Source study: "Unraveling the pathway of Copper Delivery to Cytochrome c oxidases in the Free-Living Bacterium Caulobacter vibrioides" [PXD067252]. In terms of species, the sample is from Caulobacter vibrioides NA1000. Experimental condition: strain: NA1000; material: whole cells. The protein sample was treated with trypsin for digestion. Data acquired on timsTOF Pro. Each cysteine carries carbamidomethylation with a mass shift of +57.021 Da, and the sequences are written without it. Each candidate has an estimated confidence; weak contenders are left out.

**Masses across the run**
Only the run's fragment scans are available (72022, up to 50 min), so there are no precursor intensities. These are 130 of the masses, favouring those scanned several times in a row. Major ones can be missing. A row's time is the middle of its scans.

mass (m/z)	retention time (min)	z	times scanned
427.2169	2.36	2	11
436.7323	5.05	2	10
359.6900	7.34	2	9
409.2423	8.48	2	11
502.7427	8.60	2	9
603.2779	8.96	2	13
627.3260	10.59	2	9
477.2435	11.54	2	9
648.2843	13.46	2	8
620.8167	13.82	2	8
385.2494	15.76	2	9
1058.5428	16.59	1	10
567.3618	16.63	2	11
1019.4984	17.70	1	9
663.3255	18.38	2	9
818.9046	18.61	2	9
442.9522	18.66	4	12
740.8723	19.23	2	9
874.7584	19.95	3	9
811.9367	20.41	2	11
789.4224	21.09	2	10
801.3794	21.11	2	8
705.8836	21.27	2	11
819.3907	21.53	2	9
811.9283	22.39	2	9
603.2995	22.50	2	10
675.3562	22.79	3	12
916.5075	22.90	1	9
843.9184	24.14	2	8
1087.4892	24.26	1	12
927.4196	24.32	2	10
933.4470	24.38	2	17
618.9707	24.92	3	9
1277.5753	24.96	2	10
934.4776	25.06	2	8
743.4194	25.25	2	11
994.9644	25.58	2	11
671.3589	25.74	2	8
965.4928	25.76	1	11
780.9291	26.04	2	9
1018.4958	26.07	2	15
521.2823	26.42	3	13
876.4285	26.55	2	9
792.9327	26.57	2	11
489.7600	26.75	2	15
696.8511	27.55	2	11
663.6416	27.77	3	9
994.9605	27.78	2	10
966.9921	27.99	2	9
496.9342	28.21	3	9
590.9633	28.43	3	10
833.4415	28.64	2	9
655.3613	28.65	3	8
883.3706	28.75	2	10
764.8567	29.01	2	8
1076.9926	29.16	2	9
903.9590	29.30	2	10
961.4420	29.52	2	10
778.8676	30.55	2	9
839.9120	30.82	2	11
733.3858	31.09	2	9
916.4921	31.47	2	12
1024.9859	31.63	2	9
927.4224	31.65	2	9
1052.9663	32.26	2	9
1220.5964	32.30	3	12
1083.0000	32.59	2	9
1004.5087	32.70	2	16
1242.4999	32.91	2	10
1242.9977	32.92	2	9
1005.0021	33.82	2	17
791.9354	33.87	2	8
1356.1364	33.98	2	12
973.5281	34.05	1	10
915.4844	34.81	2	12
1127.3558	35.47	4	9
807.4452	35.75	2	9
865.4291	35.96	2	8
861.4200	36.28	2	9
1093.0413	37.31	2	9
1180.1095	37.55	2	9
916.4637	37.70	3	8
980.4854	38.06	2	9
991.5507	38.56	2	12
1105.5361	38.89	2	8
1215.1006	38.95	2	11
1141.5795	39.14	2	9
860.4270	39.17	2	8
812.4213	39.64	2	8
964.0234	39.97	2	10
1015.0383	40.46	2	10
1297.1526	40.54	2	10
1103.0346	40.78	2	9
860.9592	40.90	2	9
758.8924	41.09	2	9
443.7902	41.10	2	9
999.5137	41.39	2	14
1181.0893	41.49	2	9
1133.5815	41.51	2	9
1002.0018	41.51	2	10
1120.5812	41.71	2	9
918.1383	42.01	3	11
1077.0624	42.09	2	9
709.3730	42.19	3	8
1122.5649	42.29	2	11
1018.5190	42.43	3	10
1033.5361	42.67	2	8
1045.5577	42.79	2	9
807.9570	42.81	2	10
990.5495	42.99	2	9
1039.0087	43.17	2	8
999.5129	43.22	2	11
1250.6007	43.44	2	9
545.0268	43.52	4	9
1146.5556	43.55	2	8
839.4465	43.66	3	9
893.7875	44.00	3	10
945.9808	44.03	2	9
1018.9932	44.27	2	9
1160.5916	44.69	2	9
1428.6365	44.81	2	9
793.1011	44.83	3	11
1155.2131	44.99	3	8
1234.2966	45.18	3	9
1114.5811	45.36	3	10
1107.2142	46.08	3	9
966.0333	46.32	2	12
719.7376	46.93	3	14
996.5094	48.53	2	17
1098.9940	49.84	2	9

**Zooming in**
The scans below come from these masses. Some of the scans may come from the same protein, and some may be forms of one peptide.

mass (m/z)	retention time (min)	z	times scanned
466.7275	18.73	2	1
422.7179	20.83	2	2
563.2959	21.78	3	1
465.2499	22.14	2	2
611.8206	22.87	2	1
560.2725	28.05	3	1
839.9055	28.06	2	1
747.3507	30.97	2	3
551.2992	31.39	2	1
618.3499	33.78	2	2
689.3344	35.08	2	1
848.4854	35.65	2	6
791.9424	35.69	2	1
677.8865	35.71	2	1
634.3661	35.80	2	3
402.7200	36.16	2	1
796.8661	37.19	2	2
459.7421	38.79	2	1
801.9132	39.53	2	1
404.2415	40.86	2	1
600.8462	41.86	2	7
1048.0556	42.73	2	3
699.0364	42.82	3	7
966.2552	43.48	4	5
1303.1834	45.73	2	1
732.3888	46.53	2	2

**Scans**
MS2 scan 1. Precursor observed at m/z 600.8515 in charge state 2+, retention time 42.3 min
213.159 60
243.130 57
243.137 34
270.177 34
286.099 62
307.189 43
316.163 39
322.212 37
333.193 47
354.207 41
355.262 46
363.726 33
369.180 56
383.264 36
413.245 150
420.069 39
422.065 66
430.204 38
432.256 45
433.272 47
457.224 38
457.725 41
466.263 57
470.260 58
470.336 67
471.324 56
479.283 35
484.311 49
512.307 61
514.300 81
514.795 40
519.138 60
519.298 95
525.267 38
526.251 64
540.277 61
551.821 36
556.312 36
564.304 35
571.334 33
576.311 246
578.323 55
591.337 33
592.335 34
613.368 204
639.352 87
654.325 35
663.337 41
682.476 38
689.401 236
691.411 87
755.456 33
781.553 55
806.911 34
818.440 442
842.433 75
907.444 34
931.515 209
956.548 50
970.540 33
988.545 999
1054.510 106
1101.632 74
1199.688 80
Proposed peptide: VIGLELGSVWK - 99%
Fragment assignments: 213.159 [b2]; 270.177 [b3]; 316.163 [y2-NH3]; 333.193 [y2]; 383.264 [b4]; 432.256 [y3]; 466.263 [y8++]; 484.311 [a5]; 512.307 [b5]; 519.298 [y4]; 576.311 [y5]; 592.335 [precursor-NH3++]; 689.401 [y6]; 818.440 [y7]; 931.515 [y8]; 970.540 [y9-H2O]; 988.545 [y9]; 1101.632 [y10]

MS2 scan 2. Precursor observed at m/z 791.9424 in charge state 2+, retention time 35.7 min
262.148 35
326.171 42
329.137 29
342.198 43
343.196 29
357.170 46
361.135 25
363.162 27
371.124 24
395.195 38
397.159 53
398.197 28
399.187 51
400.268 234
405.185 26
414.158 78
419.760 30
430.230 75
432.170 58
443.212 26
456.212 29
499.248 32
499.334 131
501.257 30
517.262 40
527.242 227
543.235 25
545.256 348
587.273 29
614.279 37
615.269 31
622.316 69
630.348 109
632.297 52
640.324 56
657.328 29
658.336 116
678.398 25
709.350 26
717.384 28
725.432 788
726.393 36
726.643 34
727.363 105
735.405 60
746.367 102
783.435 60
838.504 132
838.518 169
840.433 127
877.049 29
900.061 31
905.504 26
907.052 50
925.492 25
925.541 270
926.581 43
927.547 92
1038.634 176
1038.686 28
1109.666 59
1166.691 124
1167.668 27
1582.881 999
Proposed peptide: IDSTGALSLPEVPKR - 99%
Fragment assignments: 326.171 [int(PEV)]; 343.196 [int(TGAL)]; 361.135 [int(DSTG)]; 399.187 [b4-H2O]; 400.268 [y3]; 419.760 [y7++]; 456.212 [b5-H2O]; 499.334 [y4]; 517.262 [a6]; 527.242 [b6-H2O]; 545.256 [b6]; 630.348 [a7]; 640.324 [b7-H2O]; 658.336 [b7]; 725.432 [y6]; 726.393 [y14-H2O++]; 727.363 [b8-H2O]; 735.405 [y14++]; 783.435 [precursor-NH3++]; 838.518 [y7]; 840.433 [b9-H2O]; 925.541 [y8]; 1038.634 [y9]; 1109.666 [y10]; 1166.691 [y11]; 1582.881 [precursor]

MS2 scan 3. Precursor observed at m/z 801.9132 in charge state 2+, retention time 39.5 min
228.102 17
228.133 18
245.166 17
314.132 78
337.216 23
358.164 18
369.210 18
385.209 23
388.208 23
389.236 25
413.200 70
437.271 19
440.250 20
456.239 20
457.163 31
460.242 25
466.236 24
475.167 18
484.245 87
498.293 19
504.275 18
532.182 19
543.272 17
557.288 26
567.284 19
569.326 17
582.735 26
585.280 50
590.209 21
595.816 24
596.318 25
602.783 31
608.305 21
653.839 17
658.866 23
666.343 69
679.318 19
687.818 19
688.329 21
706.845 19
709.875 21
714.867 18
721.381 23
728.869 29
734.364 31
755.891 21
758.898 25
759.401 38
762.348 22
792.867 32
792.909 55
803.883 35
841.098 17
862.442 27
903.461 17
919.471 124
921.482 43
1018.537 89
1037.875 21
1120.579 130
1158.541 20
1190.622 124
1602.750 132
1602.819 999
Proposed peptide: SPEVATVGKTEDELK - 99%
Fragment assignments: 314.132 [b3]; 385.209 [a4]; 389.236 [y3]; 413.200 [b4]; 460.242 [y8++]; 466.236 [b5-H2O]; 475.167 [int(TEDE)]; 484.245 [b5]; 504.275 [y4]; 557.288 [a6]; 567.284 [b6-H2O]; 585.280 [b6]; 595.816 [y11++]; 596.318 [y11++ iso1]; 666.343 [b7-H2O]; 709.875 [y13++]; 728.869 [b14++]; 734.364 [y6]; 792.909 [precursor-H2O++]; 862.442 [y7]; 919.471 [y8]; 1018.537 [y9]; 1190.622 [y11]; 1602.819 [precursor]

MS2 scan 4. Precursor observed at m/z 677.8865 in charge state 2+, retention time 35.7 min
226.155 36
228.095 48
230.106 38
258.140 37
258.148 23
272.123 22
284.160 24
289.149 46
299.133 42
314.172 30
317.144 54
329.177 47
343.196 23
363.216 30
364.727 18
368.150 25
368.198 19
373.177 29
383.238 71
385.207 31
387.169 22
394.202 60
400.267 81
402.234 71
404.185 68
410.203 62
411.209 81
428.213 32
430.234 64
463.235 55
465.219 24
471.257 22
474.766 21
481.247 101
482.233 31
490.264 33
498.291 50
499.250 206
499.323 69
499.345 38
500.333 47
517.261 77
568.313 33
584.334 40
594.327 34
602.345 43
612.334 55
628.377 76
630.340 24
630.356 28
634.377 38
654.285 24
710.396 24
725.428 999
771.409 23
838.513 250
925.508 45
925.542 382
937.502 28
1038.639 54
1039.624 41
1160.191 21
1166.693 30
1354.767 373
Relative to scan 2, the neutral mass is about 228.11 Da lighter. The peaks in common include that scan's y3, y4, y6, y7, y8, y9 and y11. Shifted by that mass: that scan's b6 to 317.144 (b4 here), b7 to 430.234 (b5 here).
Proposed peptide: STGALSLPEVPKR - 99%
Fragment assignments: 226.155 [int(PK)]; 228.095 [b3-H2O]; 289.149 [a4]; 299.133 [b4-H2O]; 317.144 [b4]; 343.196 [int(TGAL)]; 363.216 [y6++]; 383.238 [y3-NH3]; 400.267 [y3]; 402.234 [a5]; 430.234 [b5]; 499.250 [b6-H2O]; 499.345 [y4]; 517.261 [b6]; 612.334 [b7-H2O]; 628.377 [y5]; 630.340 [b7]; 634.377 [y12++]; 725.428 [y6]; 838.513 [y7]; 925.542 [y8]; 937.502 [b10-H2O]; 1038.639 [y9]; 1166.693 [y11]; 1354.767 [precursor]

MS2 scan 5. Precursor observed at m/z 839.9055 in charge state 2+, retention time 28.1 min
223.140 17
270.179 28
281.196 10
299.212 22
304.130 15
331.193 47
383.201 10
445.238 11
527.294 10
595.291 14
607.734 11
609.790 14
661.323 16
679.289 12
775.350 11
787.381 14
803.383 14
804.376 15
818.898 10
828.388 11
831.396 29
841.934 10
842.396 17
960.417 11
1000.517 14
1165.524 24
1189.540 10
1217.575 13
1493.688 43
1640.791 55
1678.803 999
Proposed peptide: GKLGGTCLNVGCMPSK - 90%
Fragment assignments: 281.196 [b3-H2O]; 299.212 [b3]; 331.193 [y3]; 679.289 [y6]; 831.396 [precursor-NH3++]; 1000.517 [b10]; 1165.524 [y10]; 1217.575 [b12]; 1493.688 [y14]; 1678.803 [precursor]

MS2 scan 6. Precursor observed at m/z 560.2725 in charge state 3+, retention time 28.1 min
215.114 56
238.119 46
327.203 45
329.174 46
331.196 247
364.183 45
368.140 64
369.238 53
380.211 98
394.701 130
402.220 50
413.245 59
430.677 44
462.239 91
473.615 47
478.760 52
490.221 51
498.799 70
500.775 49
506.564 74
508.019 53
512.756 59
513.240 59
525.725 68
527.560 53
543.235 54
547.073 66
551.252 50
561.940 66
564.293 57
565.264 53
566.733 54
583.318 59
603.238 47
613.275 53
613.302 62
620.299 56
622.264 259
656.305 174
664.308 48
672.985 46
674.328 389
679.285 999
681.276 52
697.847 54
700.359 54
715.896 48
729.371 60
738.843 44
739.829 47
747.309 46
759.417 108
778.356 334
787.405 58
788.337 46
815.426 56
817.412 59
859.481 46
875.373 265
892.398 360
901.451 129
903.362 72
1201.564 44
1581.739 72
Proposed peptide: GKLGGTCLNVGCMPSK - 99%
Fragment assignments: 327.203 [int(LNV)]; 331.196 [y3]; 413.245 [b5]; 462.239 [y4]; 622.264 [y5]; 656.305 [b7-H2O]; 674.328 [b7]; 679.285 [y6]; 738.843 [y14-NH3++]; 759.417 [a8]; 778.356 [y7]; 787.405 [b8]; 875.373 [y8-NH3]; 892.398 [y8]; 901.451 [b9]

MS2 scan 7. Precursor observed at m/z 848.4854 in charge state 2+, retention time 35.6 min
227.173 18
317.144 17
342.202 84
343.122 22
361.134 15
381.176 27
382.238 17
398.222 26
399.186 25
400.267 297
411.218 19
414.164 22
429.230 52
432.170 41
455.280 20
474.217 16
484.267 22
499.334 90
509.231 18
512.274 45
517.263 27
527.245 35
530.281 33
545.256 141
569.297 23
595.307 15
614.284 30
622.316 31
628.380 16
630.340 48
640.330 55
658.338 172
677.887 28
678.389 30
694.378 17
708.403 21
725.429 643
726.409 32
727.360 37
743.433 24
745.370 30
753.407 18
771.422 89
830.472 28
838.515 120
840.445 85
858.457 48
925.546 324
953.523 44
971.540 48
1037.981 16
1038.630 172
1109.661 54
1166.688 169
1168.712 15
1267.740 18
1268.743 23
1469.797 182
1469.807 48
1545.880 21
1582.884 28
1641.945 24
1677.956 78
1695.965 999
Compared with scan 2, this peptide measures about 113.09 Da heavier. The peaks in common include scan 2's y3, y4, y6, y7, y8, y9, y10 and y11. Shifted by that mass: scan 2's b6 to 658.338 (b7 here), b7 to 771.422 (b8 here).
Proposed peptide: IIDSTGALSLPEVPKR - 99%
Fragment assignments: 227.173 [b2]; 317.144 [int(STGA)]; 342.202 [b3]; 361.134 [int(DSTG)]; 400.267 [y3]; 429.230 [b4]; 499.334 [y4]; 512.274 [b5-H2O]; 530.281 [b5]; 569.297 [b6-H2O]; 628.380 [y5]; 640.330 [b7-H2O]; 658.338 [b7]; 677.887 [y13++]; 678.389 [y13++ iso1]; 708.403 [y6-NH3]; 725.429 [y6]; 743.433 [a8]; 753.407 [b8-H2O]; 771.422 [b8]; 838.515 [y7]; 840.445 [b9-H2O]; 858.457 [b9]; 925.546 [y8]; 953.523 [b10-H2O]; 971.540 [b10]; 1038.630 [y9]; 1109.661 [y10]; 1166.688 [y11]; 1267.740 [y12]; 1268.743 [y12 iso1]; 1469.797 [y14]; 1582.884 [y15]; 1695.965 [precursor]

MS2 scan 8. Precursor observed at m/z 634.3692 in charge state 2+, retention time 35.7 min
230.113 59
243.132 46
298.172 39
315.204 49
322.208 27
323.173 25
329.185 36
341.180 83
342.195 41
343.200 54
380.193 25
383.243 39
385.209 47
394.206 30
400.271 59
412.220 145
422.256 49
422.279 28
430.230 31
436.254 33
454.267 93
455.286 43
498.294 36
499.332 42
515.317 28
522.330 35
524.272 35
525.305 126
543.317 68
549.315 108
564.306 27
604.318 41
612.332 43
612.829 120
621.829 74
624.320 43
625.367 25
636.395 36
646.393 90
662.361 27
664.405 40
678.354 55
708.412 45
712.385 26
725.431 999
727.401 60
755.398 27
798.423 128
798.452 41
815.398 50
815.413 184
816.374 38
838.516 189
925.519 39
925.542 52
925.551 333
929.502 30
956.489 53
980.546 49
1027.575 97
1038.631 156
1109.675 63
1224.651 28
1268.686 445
Relative to scan 4, the neutral mass is about 87.03 Da lighter. Recurring here: scan 4's y3, y4, y6, y7, y8 and y9. Shifted by that mass: scan 4's b4 to 230.113 (b3 here), b5 to 343.200 (b4 here), b6 to 430.230 (b5 here), b7 to 543.317 (b6 here).
Proposed peptide: TGALSLPEVPKR - 99%
Fragment assignments: 230.113 [b3]; 315.204 [a4]; 329.185 [int(GALS)]; 343.200 [b4]; 383.243 [y3-NH3]; 400.271 [y3]; 412.220 [b5-H2O]; 430.230 [b5]; 454.267 [y8-H2O++]; 499.332 [y4]; 515.317 [a6]; 525.305 [b6-H2O]; 543.317 [b6]; 625.367 [precursor-H2O++]; 708.412 [y6-NH3]; 725.431 [y6]; 838.516 [y7]; 925.542 [y8]; 1038.631 [y9]; 1109.675 [y10]

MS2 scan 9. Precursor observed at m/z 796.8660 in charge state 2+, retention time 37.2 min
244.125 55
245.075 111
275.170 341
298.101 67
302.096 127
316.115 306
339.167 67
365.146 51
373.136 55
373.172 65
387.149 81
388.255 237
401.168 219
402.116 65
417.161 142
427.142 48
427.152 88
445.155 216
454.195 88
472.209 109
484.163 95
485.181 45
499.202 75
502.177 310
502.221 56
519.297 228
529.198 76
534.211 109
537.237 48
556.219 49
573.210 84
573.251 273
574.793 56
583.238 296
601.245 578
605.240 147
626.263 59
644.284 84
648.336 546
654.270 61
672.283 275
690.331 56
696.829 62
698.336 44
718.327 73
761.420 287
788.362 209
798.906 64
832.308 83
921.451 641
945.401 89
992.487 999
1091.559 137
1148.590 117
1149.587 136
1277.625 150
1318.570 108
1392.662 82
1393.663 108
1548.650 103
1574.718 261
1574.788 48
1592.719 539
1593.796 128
Proposed peptide: AEDEGVACIEMIAGK - 99%
Fragment assignments: 245.075 [int(ED)]; 275.170 [y3]; 298.101 [b3-H2O]; 302.096 [int(DEG)]; 316.115 [b3]; 388.255 [y4]; 401.168 [int(DEGV)]; 417.161 [a4]; 427.142 [b4-H2O]; 445.155 [b4]; 484.163 [b5-H2O]; 502.177 [b5]; 519.297 [y5]; 573.251 [a6]; 574.793 [y11++]; 583.238 [b6-H2O]; 601.245 [b6]; 644.284 [a7]; 648.336 [y6]; 654.270 [b7-H2O]; 672.283 [b7]; 696.829 [y13++]; 761.420 [y7]; 788.362 [precursor-NH3++]; 832.308 [b8]; 921.451 [y8]; 945.401 [b9]; 992.487 [y9]; 1091.559 [y10]; 1148.590 [y11]; 1149.587 [y11 iso1]; 1277.625 [y12]; 1318.570 [b12]; 1392.662 [y13]; 1393.663 [y13 iso1]; 1592.719 [precursor]

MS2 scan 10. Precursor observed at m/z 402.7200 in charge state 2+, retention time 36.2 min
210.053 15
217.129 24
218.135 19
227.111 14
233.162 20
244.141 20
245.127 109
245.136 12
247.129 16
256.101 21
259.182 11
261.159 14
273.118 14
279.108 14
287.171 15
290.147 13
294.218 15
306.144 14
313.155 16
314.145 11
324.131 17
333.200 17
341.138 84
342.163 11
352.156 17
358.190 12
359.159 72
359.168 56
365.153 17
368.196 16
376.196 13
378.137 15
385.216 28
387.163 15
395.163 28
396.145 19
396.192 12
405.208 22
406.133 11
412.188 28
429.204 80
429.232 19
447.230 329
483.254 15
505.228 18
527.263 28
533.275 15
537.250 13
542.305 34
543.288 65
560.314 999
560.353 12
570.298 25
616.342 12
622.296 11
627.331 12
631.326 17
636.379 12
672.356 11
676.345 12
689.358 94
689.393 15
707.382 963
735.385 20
Proposed peptide: PFLANSR - 99%
Fragment assignments: 233.162 [int(FL-CO)]; 244.141 [y2-H2O]; 245.127 [b2]; 261.159 [int(FL)]; 273.118 [int(ANS)]; 359.168 [y3-NH3]; 376.196 [y3]; 447.230 [y4]; 542.305 [y5-H2O]; 543.288 [b5]; 560.314 [y5]; 707.382 [y6]

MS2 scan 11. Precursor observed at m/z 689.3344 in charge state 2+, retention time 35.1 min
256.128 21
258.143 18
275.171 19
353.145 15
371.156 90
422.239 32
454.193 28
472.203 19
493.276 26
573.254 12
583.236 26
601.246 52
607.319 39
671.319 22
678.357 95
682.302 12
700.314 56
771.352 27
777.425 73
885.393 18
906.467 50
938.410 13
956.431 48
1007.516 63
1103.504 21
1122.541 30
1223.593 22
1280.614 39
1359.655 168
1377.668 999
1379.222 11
Proposed peptide: PGTDTEVANAFQK - 99%
Fragment assignments: 256.128 [b3]; 258.143 [y2-NH3]; 275.171 [y2]; 353.145 [b4-H2O]; 371.156 [b4]; 422.239 [y3]; 454.193 [b5-H2O]; 472.203 [b5]; 493.276 [y4]; 573.254 [a6]; 583.236 [b6-H2O]; 601.246 [b6]; 607.319 [y5]; 678.357 [y6]; 682.302 [b7-H2O]; 700.314 [b7]; 771.352 [b8]; 777.425 [y7]; 885.393 [b9]; 906.467 [y8]; 956.431 [b10]; 1007.516 [y9]; 1103.504 [b11]; 1122.541 [y10]; 1223.593 [y11]; 1280.614 [y12]; 1377.668 [precursor]

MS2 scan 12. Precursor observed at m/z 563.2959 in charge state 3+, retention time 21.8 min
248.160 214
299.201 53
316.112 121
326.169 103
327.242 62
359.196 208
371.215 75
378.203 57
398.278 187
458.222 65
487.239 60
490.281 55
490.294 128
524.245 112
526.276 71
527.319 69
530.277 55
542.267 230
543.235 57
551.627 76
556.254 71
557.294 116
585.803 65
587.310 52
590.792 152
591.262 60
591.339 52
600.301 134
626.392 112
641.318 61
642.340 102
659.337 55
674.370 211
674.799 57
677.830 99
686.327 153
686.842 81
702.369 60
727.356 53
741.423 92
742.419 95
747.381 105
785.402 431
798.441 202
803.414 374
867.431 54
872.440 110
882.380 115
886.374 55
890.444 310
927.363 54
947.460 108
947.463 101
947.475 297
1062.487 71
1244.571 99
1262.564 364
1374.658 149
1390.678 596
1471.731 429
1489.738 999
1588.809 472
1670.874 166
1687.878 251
Proposed peptide: no peptide assigned

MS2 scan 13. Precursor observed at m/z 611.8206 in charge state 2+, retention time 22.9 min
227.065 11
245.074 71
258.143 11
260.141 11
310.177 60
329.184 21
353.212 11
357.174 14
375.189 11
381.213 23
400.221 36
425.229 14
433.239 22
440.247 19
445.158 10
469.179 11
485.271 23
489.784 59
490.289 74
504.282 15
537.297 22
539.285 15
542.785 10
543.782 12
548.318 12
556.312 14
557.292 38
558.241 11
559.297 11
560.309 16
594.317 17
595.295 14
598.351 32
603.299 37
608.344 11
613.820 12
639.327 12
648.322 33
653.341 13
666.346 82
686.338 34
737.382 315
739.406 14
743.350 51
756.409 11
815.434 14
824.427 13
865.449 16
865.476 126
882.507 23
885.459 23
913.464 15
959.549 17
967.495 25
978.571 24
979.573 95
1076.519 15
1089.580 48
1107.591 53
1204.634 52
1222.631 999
Proposed peptide: DELKAEGVAYK - 99%
Fragment assignments: 227.065 [b2-H2O]; 245.074 [b2]; 310.177 [y2]; 329.184 [int(KAE)]; 357.174 [int(AEGV)]; 381.213 [y3]; 433.239 [y8++]; 489.784 [y9++]; 537.297 [y5]; 539.285 [b5-H2O]; 557.292 [b5]; 603.299 [precursor-NH3++]; 666.346 [y6]; 686.338 [b6]; 737.382 [y7]; 743.350 [b7]; 824.427 [b8-H2O]; 865.476 [y8]; 913.464 [b9]; 978.571 [y9]; 1076.519 [b10]; 1089.580 [y10-H2O]; 1107.591 [y10]; 1222.631 [precursor]

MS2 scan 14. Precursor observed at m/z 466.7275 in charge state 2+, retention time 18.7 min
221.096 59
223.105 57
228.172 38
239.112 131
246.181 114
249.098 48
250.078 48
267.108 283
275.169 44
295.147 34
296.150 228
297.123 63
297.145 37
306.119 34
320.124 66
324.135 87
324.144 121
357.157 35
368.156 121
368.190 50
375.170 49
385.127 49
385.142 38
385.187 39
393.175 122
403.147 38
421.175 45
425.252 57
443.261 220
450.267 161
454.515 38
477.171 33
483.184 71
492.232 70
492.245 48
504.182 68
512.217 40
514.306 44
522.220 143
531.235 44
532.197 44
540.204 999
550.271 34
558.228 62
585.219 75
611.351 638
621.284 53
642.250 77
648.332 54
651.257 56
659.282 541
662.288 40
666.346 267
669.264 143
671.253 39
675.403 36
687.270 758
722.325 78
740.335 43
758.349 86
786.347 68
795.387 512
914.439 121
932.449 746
Proposed peptide: HETDGFVK - 99%
Fragment assignments: 228.172 [y2-H2O]; 239.112 [a2]; 246.181 [y2]; 249.098 [b2-H2O]; 267.108 [b2]; 320.124 [int(DGF)]; 368.156 [b3]; 403.147 [int(ETDG)]; 450.267 [y4]; 483.184 [b4]; 540.204 [b5]; 648.332 [y6-H2O]; 659.282 [a6]; 666.346 [y6]; 669.264 [b6-H2O]; 687.270 [b6]; 758.349 [a7]; 786.347 [b7]; 795.387 [y7]; 932.449 [precursor]

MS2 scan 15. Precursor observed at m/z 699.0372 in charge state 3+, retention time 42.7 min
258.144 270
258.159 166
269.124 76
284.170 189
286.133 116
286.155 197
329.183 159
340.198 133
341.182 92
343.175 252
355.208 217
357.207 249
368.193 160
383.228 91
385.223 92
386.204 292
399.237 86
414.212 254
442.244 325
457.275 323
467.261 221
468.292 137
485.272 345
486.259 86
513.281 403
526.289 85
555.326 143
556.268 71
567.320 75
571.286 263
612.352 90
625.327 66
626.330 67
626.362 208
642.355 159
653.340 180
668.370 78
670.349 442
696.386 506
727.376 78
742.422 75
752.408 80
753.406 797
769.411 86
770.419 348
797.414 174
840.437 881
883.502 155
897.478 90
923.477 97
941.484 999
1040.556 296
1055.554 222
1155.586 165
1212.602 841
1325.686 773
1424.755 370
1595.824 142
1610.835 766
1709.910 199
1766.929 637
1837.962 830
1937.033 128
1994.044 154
Proposed peptide: TGVAGVWVIGDVTSGPMLAHK - 99%
Fragment assignments: 258.144 [b3]; 258.159 [int(VW-CO)]; 284.170 [y2]; 286.155 [int(VW)]; 329.183 [b4]; 343.175 [int(GVW)]; 355.208 [y3]; 368.193 [b5-H2O]; 385.223 [int(VWV)]; 386.204 [b5]; 399.237 [int(WVI)]; 414.212 [int(AGVW)]; 442.244 [int(GVWV)]; 457.275 [a6]; 467.261 [b6-H2O]; 468.292 [y4]; 485.272 [b6]; 653.340 [b7-H2O]; 696.386 [y6]; 742.422 [a8]; 752.408 [b8-H2O]; 753.406 [y7]; 770.419 [b8]; 797.414 [y15-NH3++]; 840.437 [y8]; 883.502 [b9]; 923.477 [y9-H2O]; 941.484 [y9]; 1040.556 [y10]; 1055.554 [b11]; 1155.586 [y11]; 1212.602 [y12]; 1325.686 [y13]; 1424.755 [y14]; 1610.835 [y15]; 1709.910 [y16]; 1766.929 [y17]; 1837.962 [y18]; 1937.033 [y19]; 1994.044 [y20]

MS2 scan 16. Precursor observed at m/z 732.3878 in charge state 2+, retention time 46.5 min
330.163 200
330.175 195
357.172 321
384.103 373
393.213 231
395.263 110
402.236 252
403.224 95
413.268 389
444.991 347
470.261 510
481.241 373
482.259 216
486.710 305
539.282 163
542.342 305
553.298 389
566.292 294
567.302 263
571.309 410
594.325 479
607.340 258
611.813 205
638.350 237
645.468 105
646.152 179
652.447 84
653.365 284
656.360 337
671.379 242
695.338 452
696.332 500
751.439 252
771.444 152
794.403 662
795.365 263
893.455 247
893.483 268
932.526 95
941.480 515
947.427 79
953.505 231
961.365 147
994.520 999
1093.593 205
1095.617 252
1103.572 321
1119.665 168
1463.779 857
Proposed peptide: LGAEVTVVEYLDR - 99%
Fragment assignments: 403.224 [y3]; 470.261 [b5]; 553.298 [b6-H2O]; 566.292 [y4]; 571.309 [b6]; 611.813 [y10++]; 695.338 [y5]; 751.439 [b8-H2O]; 794.403 [y6]; 893.483 [y7]; 994.520 [y8]; 1093.593 [y9]; 1463.779 [precursor]

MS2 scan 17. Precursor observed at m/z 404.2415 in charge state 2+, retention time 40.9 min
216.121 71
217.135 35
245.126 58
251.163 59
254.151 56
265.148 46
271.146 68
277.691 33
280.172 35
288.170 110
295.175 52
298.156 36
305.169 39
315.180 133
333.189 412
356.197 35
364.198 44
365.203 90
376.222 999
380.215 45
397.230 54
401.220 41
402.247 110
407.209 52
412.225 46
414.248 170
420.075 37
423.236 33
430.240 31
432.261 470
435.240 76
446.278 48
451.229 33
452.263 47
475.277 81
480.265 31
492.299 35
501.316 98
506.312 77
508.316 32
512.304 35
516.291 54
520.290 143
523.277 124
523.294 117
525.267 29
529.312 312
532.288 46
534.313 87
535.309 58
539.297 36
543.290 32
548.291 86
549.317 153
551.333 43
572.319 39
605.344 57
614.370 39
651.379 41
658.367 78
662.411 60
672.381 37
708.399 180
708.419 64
Proposed peptide: VGKFPFL - 98%
Fragment assignments: 333.189 [int(GKF)]; 376.222 [y3]; 414.248 [b4-H2O]; 432.261 [b4]; 501.316 [a5]; 520.290 [int(KFPF)]; 523.294 [y4]; 529.312 [b5]; 651.379 [y5]; 658.367 [b6-H2O]; 708.399 [y6]

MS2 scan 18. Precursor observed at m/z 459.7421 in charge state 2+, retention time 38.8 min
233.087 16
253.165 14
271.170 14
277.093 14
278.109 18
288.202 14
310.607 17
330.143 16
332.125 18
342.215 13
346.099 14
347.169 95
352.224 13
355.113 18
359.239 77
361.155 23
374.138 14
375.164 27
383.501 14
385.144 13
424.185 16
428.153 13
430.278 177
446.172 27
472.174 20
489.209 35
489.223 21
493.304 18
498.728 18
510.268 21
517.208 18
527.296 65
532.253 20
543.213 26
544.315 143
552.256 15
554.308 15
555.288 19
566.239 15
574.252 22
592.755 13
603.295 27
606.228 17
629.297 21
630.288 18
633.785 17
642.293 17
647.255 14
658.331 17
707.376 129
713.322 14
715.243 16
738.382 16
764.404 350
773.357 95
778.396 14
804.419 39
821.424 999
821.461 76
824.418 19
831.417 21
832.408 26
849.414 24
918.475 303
Proposed peptide: PGGYNAAIR - 99%
Fragment assignments: 288.202 [y2]; 342.215 [y3-NH3]; 347.169 [a4]; 359.239 [y3]; 375.164 [b4]; 430.278 [y4]; 472.174 [b5-NH3]; 489.209 [b5]; 527.296 [y5-NH3]; 543.213 [b6-NH3]; 544.315 [y5]; 707.376 [y6]; 764.404 [y7]; 821.424 [y8]; 918.475 [precursor]

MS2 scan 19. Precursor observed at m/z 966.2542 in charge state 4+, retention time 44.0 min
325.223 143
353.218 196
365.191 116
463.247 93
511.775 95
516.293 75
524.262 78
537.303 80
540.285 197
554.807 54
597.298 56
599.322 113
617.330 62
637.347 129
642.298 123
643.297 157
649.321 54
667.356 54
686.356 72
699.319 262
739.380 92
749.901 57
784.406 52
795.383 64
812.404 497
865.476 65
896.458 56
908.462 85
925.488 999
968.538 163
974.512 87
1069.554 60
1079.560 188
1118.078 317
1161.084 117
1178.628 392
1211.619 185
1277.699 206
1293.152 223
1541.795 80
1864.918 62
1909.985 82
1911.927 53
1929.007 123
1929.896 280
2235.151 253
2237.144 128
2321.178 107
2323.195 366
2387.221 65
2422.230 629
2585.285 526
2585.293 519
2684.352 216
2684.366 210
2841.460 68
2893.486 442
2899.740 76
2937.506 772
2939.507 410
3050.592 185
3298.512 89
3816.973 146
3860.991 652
Proposed peptide: AGHVNYGIIPGVVYTSPEVATVGKTEDELKAEGVAYK - 90%
Fragment assignments: 353.218 [int(PGVV)]; 365.191 [b4]; 463.247 [b9++]; 511.775 [b10++]; 537.303 [y5]; 540.285 [b11++]; 617.330 [int(PGVVYT)]; 642.298 [b6]; 649.321 [y6-NH3]; 699.319 [b7]; 784.406 [a8]; 795.383 [b8-NH3]; 812.404 [b8]; 865.476 [y8]; 908.462 [b9-NH3]; 925.488 [b9]; 1079.560 [b11]; 1178.628 [b12]; 1211.619 [y23++]; 1277.699 [b13]; 1293.152 [y24++]; 1541.795 [b15]; 2321.178 [y22]; 2422.230 [y23]; 2585.293 [y24]; 2684.366 [y25]; 2937.506 [y28]; 3050.592 [y29]

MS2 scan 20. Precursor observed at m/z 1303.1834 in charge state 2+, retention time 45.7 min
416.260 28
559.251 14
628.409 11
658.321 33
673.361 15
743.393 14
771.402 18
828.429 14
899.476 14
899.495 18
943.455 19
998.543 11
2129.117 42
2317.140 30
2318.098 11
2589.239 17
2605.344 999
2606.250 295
Proposed peptide: LSFEPVAGGEAQTIEADYVLVAIGR - 60%
Fragment assignments: 416.260 [y4]; 628.409 [y6]; 673.361 [b6]; 2129.117 [y21]; 2605.344 [precursor]

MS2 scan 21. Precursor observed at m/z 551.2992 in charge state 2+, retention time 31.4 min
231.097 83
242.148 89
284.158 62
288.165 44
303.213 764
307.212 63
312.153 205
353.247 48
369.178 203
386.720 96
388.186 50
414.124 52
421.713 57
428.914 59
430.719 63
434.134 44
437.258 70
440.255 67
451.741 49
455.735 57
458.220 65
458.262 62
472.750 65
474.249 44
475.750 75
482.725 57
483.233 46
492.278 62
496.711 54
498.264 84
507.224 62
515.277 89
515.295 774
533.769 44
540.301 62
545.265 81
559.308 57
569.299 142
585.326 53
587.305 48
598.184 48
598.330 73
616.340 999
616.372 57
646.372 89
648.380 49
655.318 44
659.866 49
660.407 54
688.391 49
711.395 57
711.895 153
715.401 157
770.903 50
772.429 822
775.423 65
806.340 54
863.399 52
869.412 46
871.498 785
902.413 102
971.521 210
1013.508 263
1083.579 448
Proposed peptide: ETVGVTPDKR - 99%
Fragment assignments: 231.097 [b2]; 303.213 [y2]; 312.153 [b3-H2O]; 369.178 [b4-H2O]; 386.720 [y7++]; 455.735 [b9-NH3++]; 498.264 [y4-NH3]; 515.295 [y4]; 559.308 [a6]; 569.299 [b6-H2O]; 587.305 [b6]; 598.330 [y5-H2O]; 616.340 [y5]; 715.401 [y6]; 772.429 [y7]; 871.498 [y8]

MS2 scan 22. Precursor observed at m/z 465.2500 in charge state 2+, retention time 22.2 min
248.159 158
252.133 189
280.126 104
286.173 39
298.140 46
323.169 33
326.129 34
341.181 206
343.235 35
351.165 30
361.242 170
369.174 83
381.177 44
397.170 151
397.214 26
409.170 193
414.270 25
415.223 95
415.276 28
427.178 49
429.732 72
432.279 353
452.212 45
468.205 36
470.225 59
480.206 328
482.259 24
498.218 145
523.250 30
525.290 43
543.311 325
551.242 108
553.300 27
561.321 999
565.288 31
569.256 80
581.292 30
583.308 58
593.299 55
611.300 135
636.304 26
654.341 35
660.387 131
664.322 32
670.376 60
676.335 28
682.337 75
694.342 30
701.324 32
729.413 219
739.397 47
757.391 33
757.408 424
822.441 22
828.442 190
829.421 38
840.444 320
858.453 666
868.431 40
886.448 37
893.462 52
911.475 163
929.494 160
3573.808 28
Proposed peptide: AES[-18.0106]VEALTK - 85%
Fragment assignments: 248.159 [y2]; 280.126 [int(ES[-18.0106]V-H2O)]; 286.173 [int(ALT)]; 298.140 [int(ES[-18.0106]V)]; 341.181 [a4]; 343.235 [y3-H2O]; 351.165 [b4-H2O]; 361.242 [y3]; 369.174 [b4]; 414.270 [y4-H2O]; 427.178 [int(ES[-18.0106]VE)]; 429.732 [y8++]; 432.279 [y4]; 470.225 [a5]; 480.206 [b5-H2O]; 498.218 [b5]; 543.311 [y5-H2O]; 551.242 [b6-H2O]; 561.321 [y5]; 569.256 [b6]; 654.341 [a7]; 660.387 [y6]; 664.322 [b7-H2O]; 682.337 [b7]; 729.413 [y7]; 840.444 [y8-H2O]; 858.453 [y8]; 929.494 [precursor]

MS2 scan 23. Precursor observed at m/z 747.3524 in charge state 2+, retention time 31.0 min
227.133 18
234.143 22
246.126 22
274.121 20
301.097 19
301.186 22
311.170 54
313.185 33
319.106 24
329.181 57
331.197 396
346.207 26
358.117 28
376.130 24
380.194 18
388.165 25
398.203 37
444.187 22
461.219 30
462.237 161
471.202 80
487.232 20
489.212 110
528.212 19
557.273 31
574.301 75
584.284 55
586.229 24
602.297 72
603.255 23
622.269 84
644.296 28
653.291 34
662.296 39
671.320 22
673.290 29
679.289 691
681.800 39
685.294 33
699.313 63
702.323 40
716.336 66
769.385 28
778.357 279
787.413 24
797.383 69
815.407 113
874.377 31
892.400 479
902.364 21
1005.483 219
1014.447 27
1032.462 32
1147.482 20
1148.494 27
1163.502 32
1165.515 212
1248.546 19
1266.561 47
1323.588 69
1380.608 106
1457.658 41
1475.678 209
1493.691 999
Against scan 6, this peptide measures about 185.11 Da lighter. Recurring here: that scan's y3, y4, y5, y6, y7 and y8. Shifted by that mass: scan 6's b7 to 489.212 (b5 here), b8 to 602.297 (b6 here), b9 to 716.336 (b7 here).
Proposed peptide: LGGTCLNVGCMPSK - 99%
Fragment assignments: 234.143 [y2]; 246.126 [int(CL-CO)]; 274.121 [int(CL)]; 301.097 [int(GTC-H2O)]; 301.186 [a4]; 311.170 [b4-H2O]; 313.185 [y3-H2O]; 319.106 [int(GTC)]; 329.181 [b4]; 331.197 [y3]; 376.130 [int(GGTC)]; 388.165 [int(CLN)]; 461.219 [a5]; 462.237 [y4]; 471.202 [b5-H2O]; 487.232 [int(CLNV)]; 489.212 [b5]; 574.301 [a6]; 584.284 [b6-H2O]; 602.297 [b6]; 622.269 [y5]; 653.291 [y12-H2O++]; 662.296 [y12++]; 679.289 [y6]; 681.800 [y13-H2O++]; 699.313 [b7-NH3]; 716.336 [b7]; 778.357 [y7]; 787.413 [a8]; 815.407 [b8]; 892.400 [y8]; 1005.483 [y9]; 1014.447 [b10-H2O]; 1032.462 [b10]; 1148.494 [y10-NH3]; 1163.502 [b11]; 1165.515 [y10]; 1248.546 [y11-H2O]; 1266.561 [y11]; 1323.588 [y12]; 1380.608 [y13]; 1493.691 [precursor]

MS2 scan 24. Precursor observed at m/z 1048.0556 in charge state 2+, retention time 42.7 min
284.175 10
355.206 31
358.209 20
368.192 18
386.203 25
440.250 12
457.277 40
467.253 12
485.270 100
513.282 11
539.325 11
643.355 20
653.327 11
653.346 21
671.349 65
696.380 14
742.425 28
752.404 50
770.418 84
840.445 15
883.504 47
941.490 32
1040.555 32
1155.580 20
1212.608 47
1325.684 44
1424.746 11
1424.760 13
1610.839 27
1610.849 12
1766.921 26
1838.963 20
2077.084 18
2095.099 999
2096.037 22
The same neutral mass as scan 15, at another charge and at about the same time. The peaks in common include scan 15's y9, y10, y11, y12, y13, y14, y15 and y17.
Proposed peptide: TGVAGVWVIGDVTSGPMLAHK - 99%
Fragment assignments: 284.175 [y2]; 355.206 [y3]; 358.209 [a5]; 368.192 [b5-H2O]; 386.203 [b5]; 457.277 [a6]; 467.253 [b6-H2O]; 485.270 [b6]; 643.355 [a7]; 653.346 [b7-H2O]; 671.349 [b7]; 696.380 [y6]; 742.425 [a8]; 752.404 [b8-H2O]; 770.418 [b8]; 840.445 [y8]; 883.504 [b9]; 941.490 [y9]; 1040.555 [y10]; 1155.580 [y11]; 1212.608 [y12]; 1325.684 [y13]; 1424.760 [y14]; 1610.839 [y15]; 1766.921 [y17]; 2095.099 [precursor]

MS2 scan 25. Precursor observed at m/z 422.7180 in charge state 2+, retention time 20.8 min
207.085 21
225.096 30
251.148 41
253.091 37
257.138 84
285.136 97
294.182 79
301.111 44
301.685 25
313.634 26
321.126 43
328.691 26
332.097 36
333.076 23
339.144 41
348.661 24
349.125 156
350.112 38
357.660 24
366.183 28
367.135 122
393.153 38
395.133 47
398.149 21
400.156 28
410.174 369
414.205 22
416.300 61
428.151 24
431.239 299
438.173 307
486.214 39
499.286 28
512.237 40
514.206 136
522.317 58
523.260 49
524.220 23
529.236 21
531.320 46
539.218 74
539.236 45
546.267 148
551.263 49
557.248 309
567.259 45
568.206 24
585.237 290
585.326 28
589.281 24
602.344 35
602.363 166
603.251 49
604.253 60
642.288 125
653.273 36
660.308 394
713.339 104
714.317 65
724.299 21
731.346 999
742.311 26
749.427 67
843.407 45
Proposed peptide: IANDHFK - 98%
Fragment assignments: 294.182 [y2]; 357.660 [y6-NH3++]; 366.183 [y6++]; 367.135 [int(NDH)]; 414.205 [b4]; 431.239 [y3]; 438.173 [int(ANDH)]; 514.206 [int(NDHF)]; 523.260 [a5]; 529.236 [y4-NH3]; 546.267 [y4]; 551.263 [b5]; 642.288 [y5-H2O]; 660.308 [y5]; 713.339 [y6-H2O]; 714.317 [y6-NH3]; 731.346 [y6]

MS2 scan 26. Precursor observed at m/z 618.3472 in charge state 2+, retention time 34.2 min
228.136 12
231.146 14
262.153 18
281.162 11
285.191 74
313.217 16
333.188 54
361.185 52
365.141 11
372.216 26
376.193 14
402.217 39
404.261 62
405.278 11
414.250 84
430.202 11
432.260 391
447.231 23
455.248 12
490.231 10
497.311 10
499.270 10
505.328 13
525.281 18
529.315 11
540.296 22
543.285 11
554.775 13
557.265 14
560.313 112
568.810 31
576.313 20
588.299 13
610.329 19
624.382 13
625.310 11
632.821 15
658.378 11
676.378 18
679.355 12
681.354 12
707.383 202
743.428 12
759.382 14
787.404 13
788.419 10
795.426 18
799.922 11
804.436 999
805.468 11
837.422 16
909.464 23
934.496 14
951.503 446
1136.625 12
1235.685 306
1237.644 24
Compared with scan 17, this peptide measures about 428.21 Da heavier. Recurring here: scan 17's b4 and b5. Moved by the same mass: scan 17's y3 to 804.436 (y7 here), y4 to 951.503 (y8 here), y6 to 1136.625 (y10 here).
Proposed peptide: VGKFPFLANSR - 99%
Fragment assignments: 262.153 [y2]; 285.191 [b3]; 376.193 [y3]; 414.250 [b4-H2O]; 430.202 [y4-NH3]; 432.260 [b4]; 447.231 [y4]; 529.315 [b5]; 540.296 [y9++]; 543.285 [y5-NH3]; 560.313 [y5]; 568.810 [y10++]; 658.378 [b6-H2O]; 676.378 [b6]; 707.383 [y6]; 787.404 [y7-NH3]; 804.436 [y7]; 951.503 [y8]; 1136.625 [y10]; 1235.685 [precursor]

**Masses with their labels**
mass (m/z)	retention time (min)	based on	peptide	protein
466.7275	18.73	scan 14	HETDGFVK	Dihydrolipoyl dehydrogenase (A0A0H3C3C8)
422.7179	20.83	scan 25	IANDHFK	Dihydrolipoyl dehydrogenase (A0A0H3C3C8)
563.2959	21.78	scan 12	unlabelled	-
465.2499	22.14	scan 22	AES[-18.0106]VEALTK	Dihydrolipoyl dehydrogenase (A0A0H3C3C8)
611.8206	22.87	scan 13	DELKAEGVAYK	Dihydrolipoyl dehydrogenase (A0A0H3C3C8)
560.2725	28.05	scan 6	GKLGGTCLNVGCMPSK	Dihydrolipoyl dehydrogenase (A0A0H3C3C8)
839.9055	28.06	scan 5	GKLGGTCLNVGCMPSK	Dihydrolipoyl dehydrogenase (A0A0H3C3C8)
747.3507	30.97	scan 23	LGGTCLNVGCMPSK	Dihydrolipoyl dehydrogenase (A0A0H3C3C8)
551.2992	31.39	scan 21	ETVGVTPDKR	Dihydrolipoyl dehydrogenase (A0A0H3C3C8)
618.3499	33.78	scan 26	VGKFPFLANSR	Dihydrolipoyl dehydrogenase (A0A0H3C3C8)
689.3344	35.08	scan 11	PGTDTEVANAFQK	Dihydrolipoyl dehydrogenase (A0A0H3C3C8)
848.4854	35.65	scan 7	IIDSTGALSLPEVPKR	Dihydrolipoyl dehydrogenase (A0A0H3C3C8)
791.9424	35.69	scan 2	IDSTGALSLPEVPKR	Dihydrolipoyl dehydrogenase (A0A0H3C3C8)
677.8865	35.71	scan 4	STGALSLPEVPKR	Dihydrolipoyl dehydrogenase (A0A0H3C3C8)
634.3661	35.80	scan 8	TGALSLPEVPKR	Dihydrolipoyl dehydrogenase (A0A0H3C3C8)
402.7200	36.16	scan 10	PFLANSR	Dihydrolipoyl dehydrogenase (A0A0H3C3C8)
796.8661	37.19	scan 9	AEDEGVACIEMIAGK	Dihydrolipoyl dehydrogenase (A0A0H3C3C8)
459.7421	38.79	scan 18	PGGYNAAIR	Dihydrolipoyl dehydrogenase (A0A0H3C3C8)
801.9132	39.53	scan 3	SPEVATVGKTEDELK	Dihydrolipoyl dehydrogenase (A0A0H3C3C8)
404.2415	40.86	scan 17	VGKFPFL	Dihydrolipoyl dehydrogenase (A0A0H3C3C8)
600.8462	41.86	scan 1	VIGLELGSVWK	Dihydrolipoyl dehydrogenase (A0A0H3C3C8)
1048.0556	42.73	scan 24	TGVAGVWVIGDVTSGPMLAHK	Dihydrolipoyl dehydrogenase (A0A0H3C3C8)
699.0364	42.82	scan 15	TGVAGVWVIGDVTSGPMLAHK	Dihydrolipoyl dehydrogenase (A0A0H3C3C8)
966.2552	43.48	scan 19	AGHVNYGIIPGVVYTSPEVATVGKTEDELKAEGVAYK	Dihydrolipoyl dehydrogenase (A0A0H3C3C8)
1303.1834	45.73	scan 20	LSFEPVAGGEAQTIEADYVLVAIGR (uncertain)	Dihydrolipoyl dehydrogenase (A0A0H3C3C8), if the peptide is right
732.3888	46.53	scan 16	LGAEVTVVEYLDR	Dihydrolipoyl dehydrogenase (A0A0H3C3C8)

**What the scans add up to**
- Scans 1, 2, 3, 4, 5, 6, 7, 8, 9, 10, 11, 13, 14, 15, 16, 17, 18, 19, 21, 22, 23, 24, 25 and 26: 22 peptides of Dihydrolipoyl dehydrogenase (CCNA_00346, A0A0H3C3C8). These scans cover residues 13-21, 36-51, 89-97, 161-176, 184-194, 196-208, 211-223, 284-293, 296-386 and 391-398 of its 466 residues. Scan 20 may belong here too.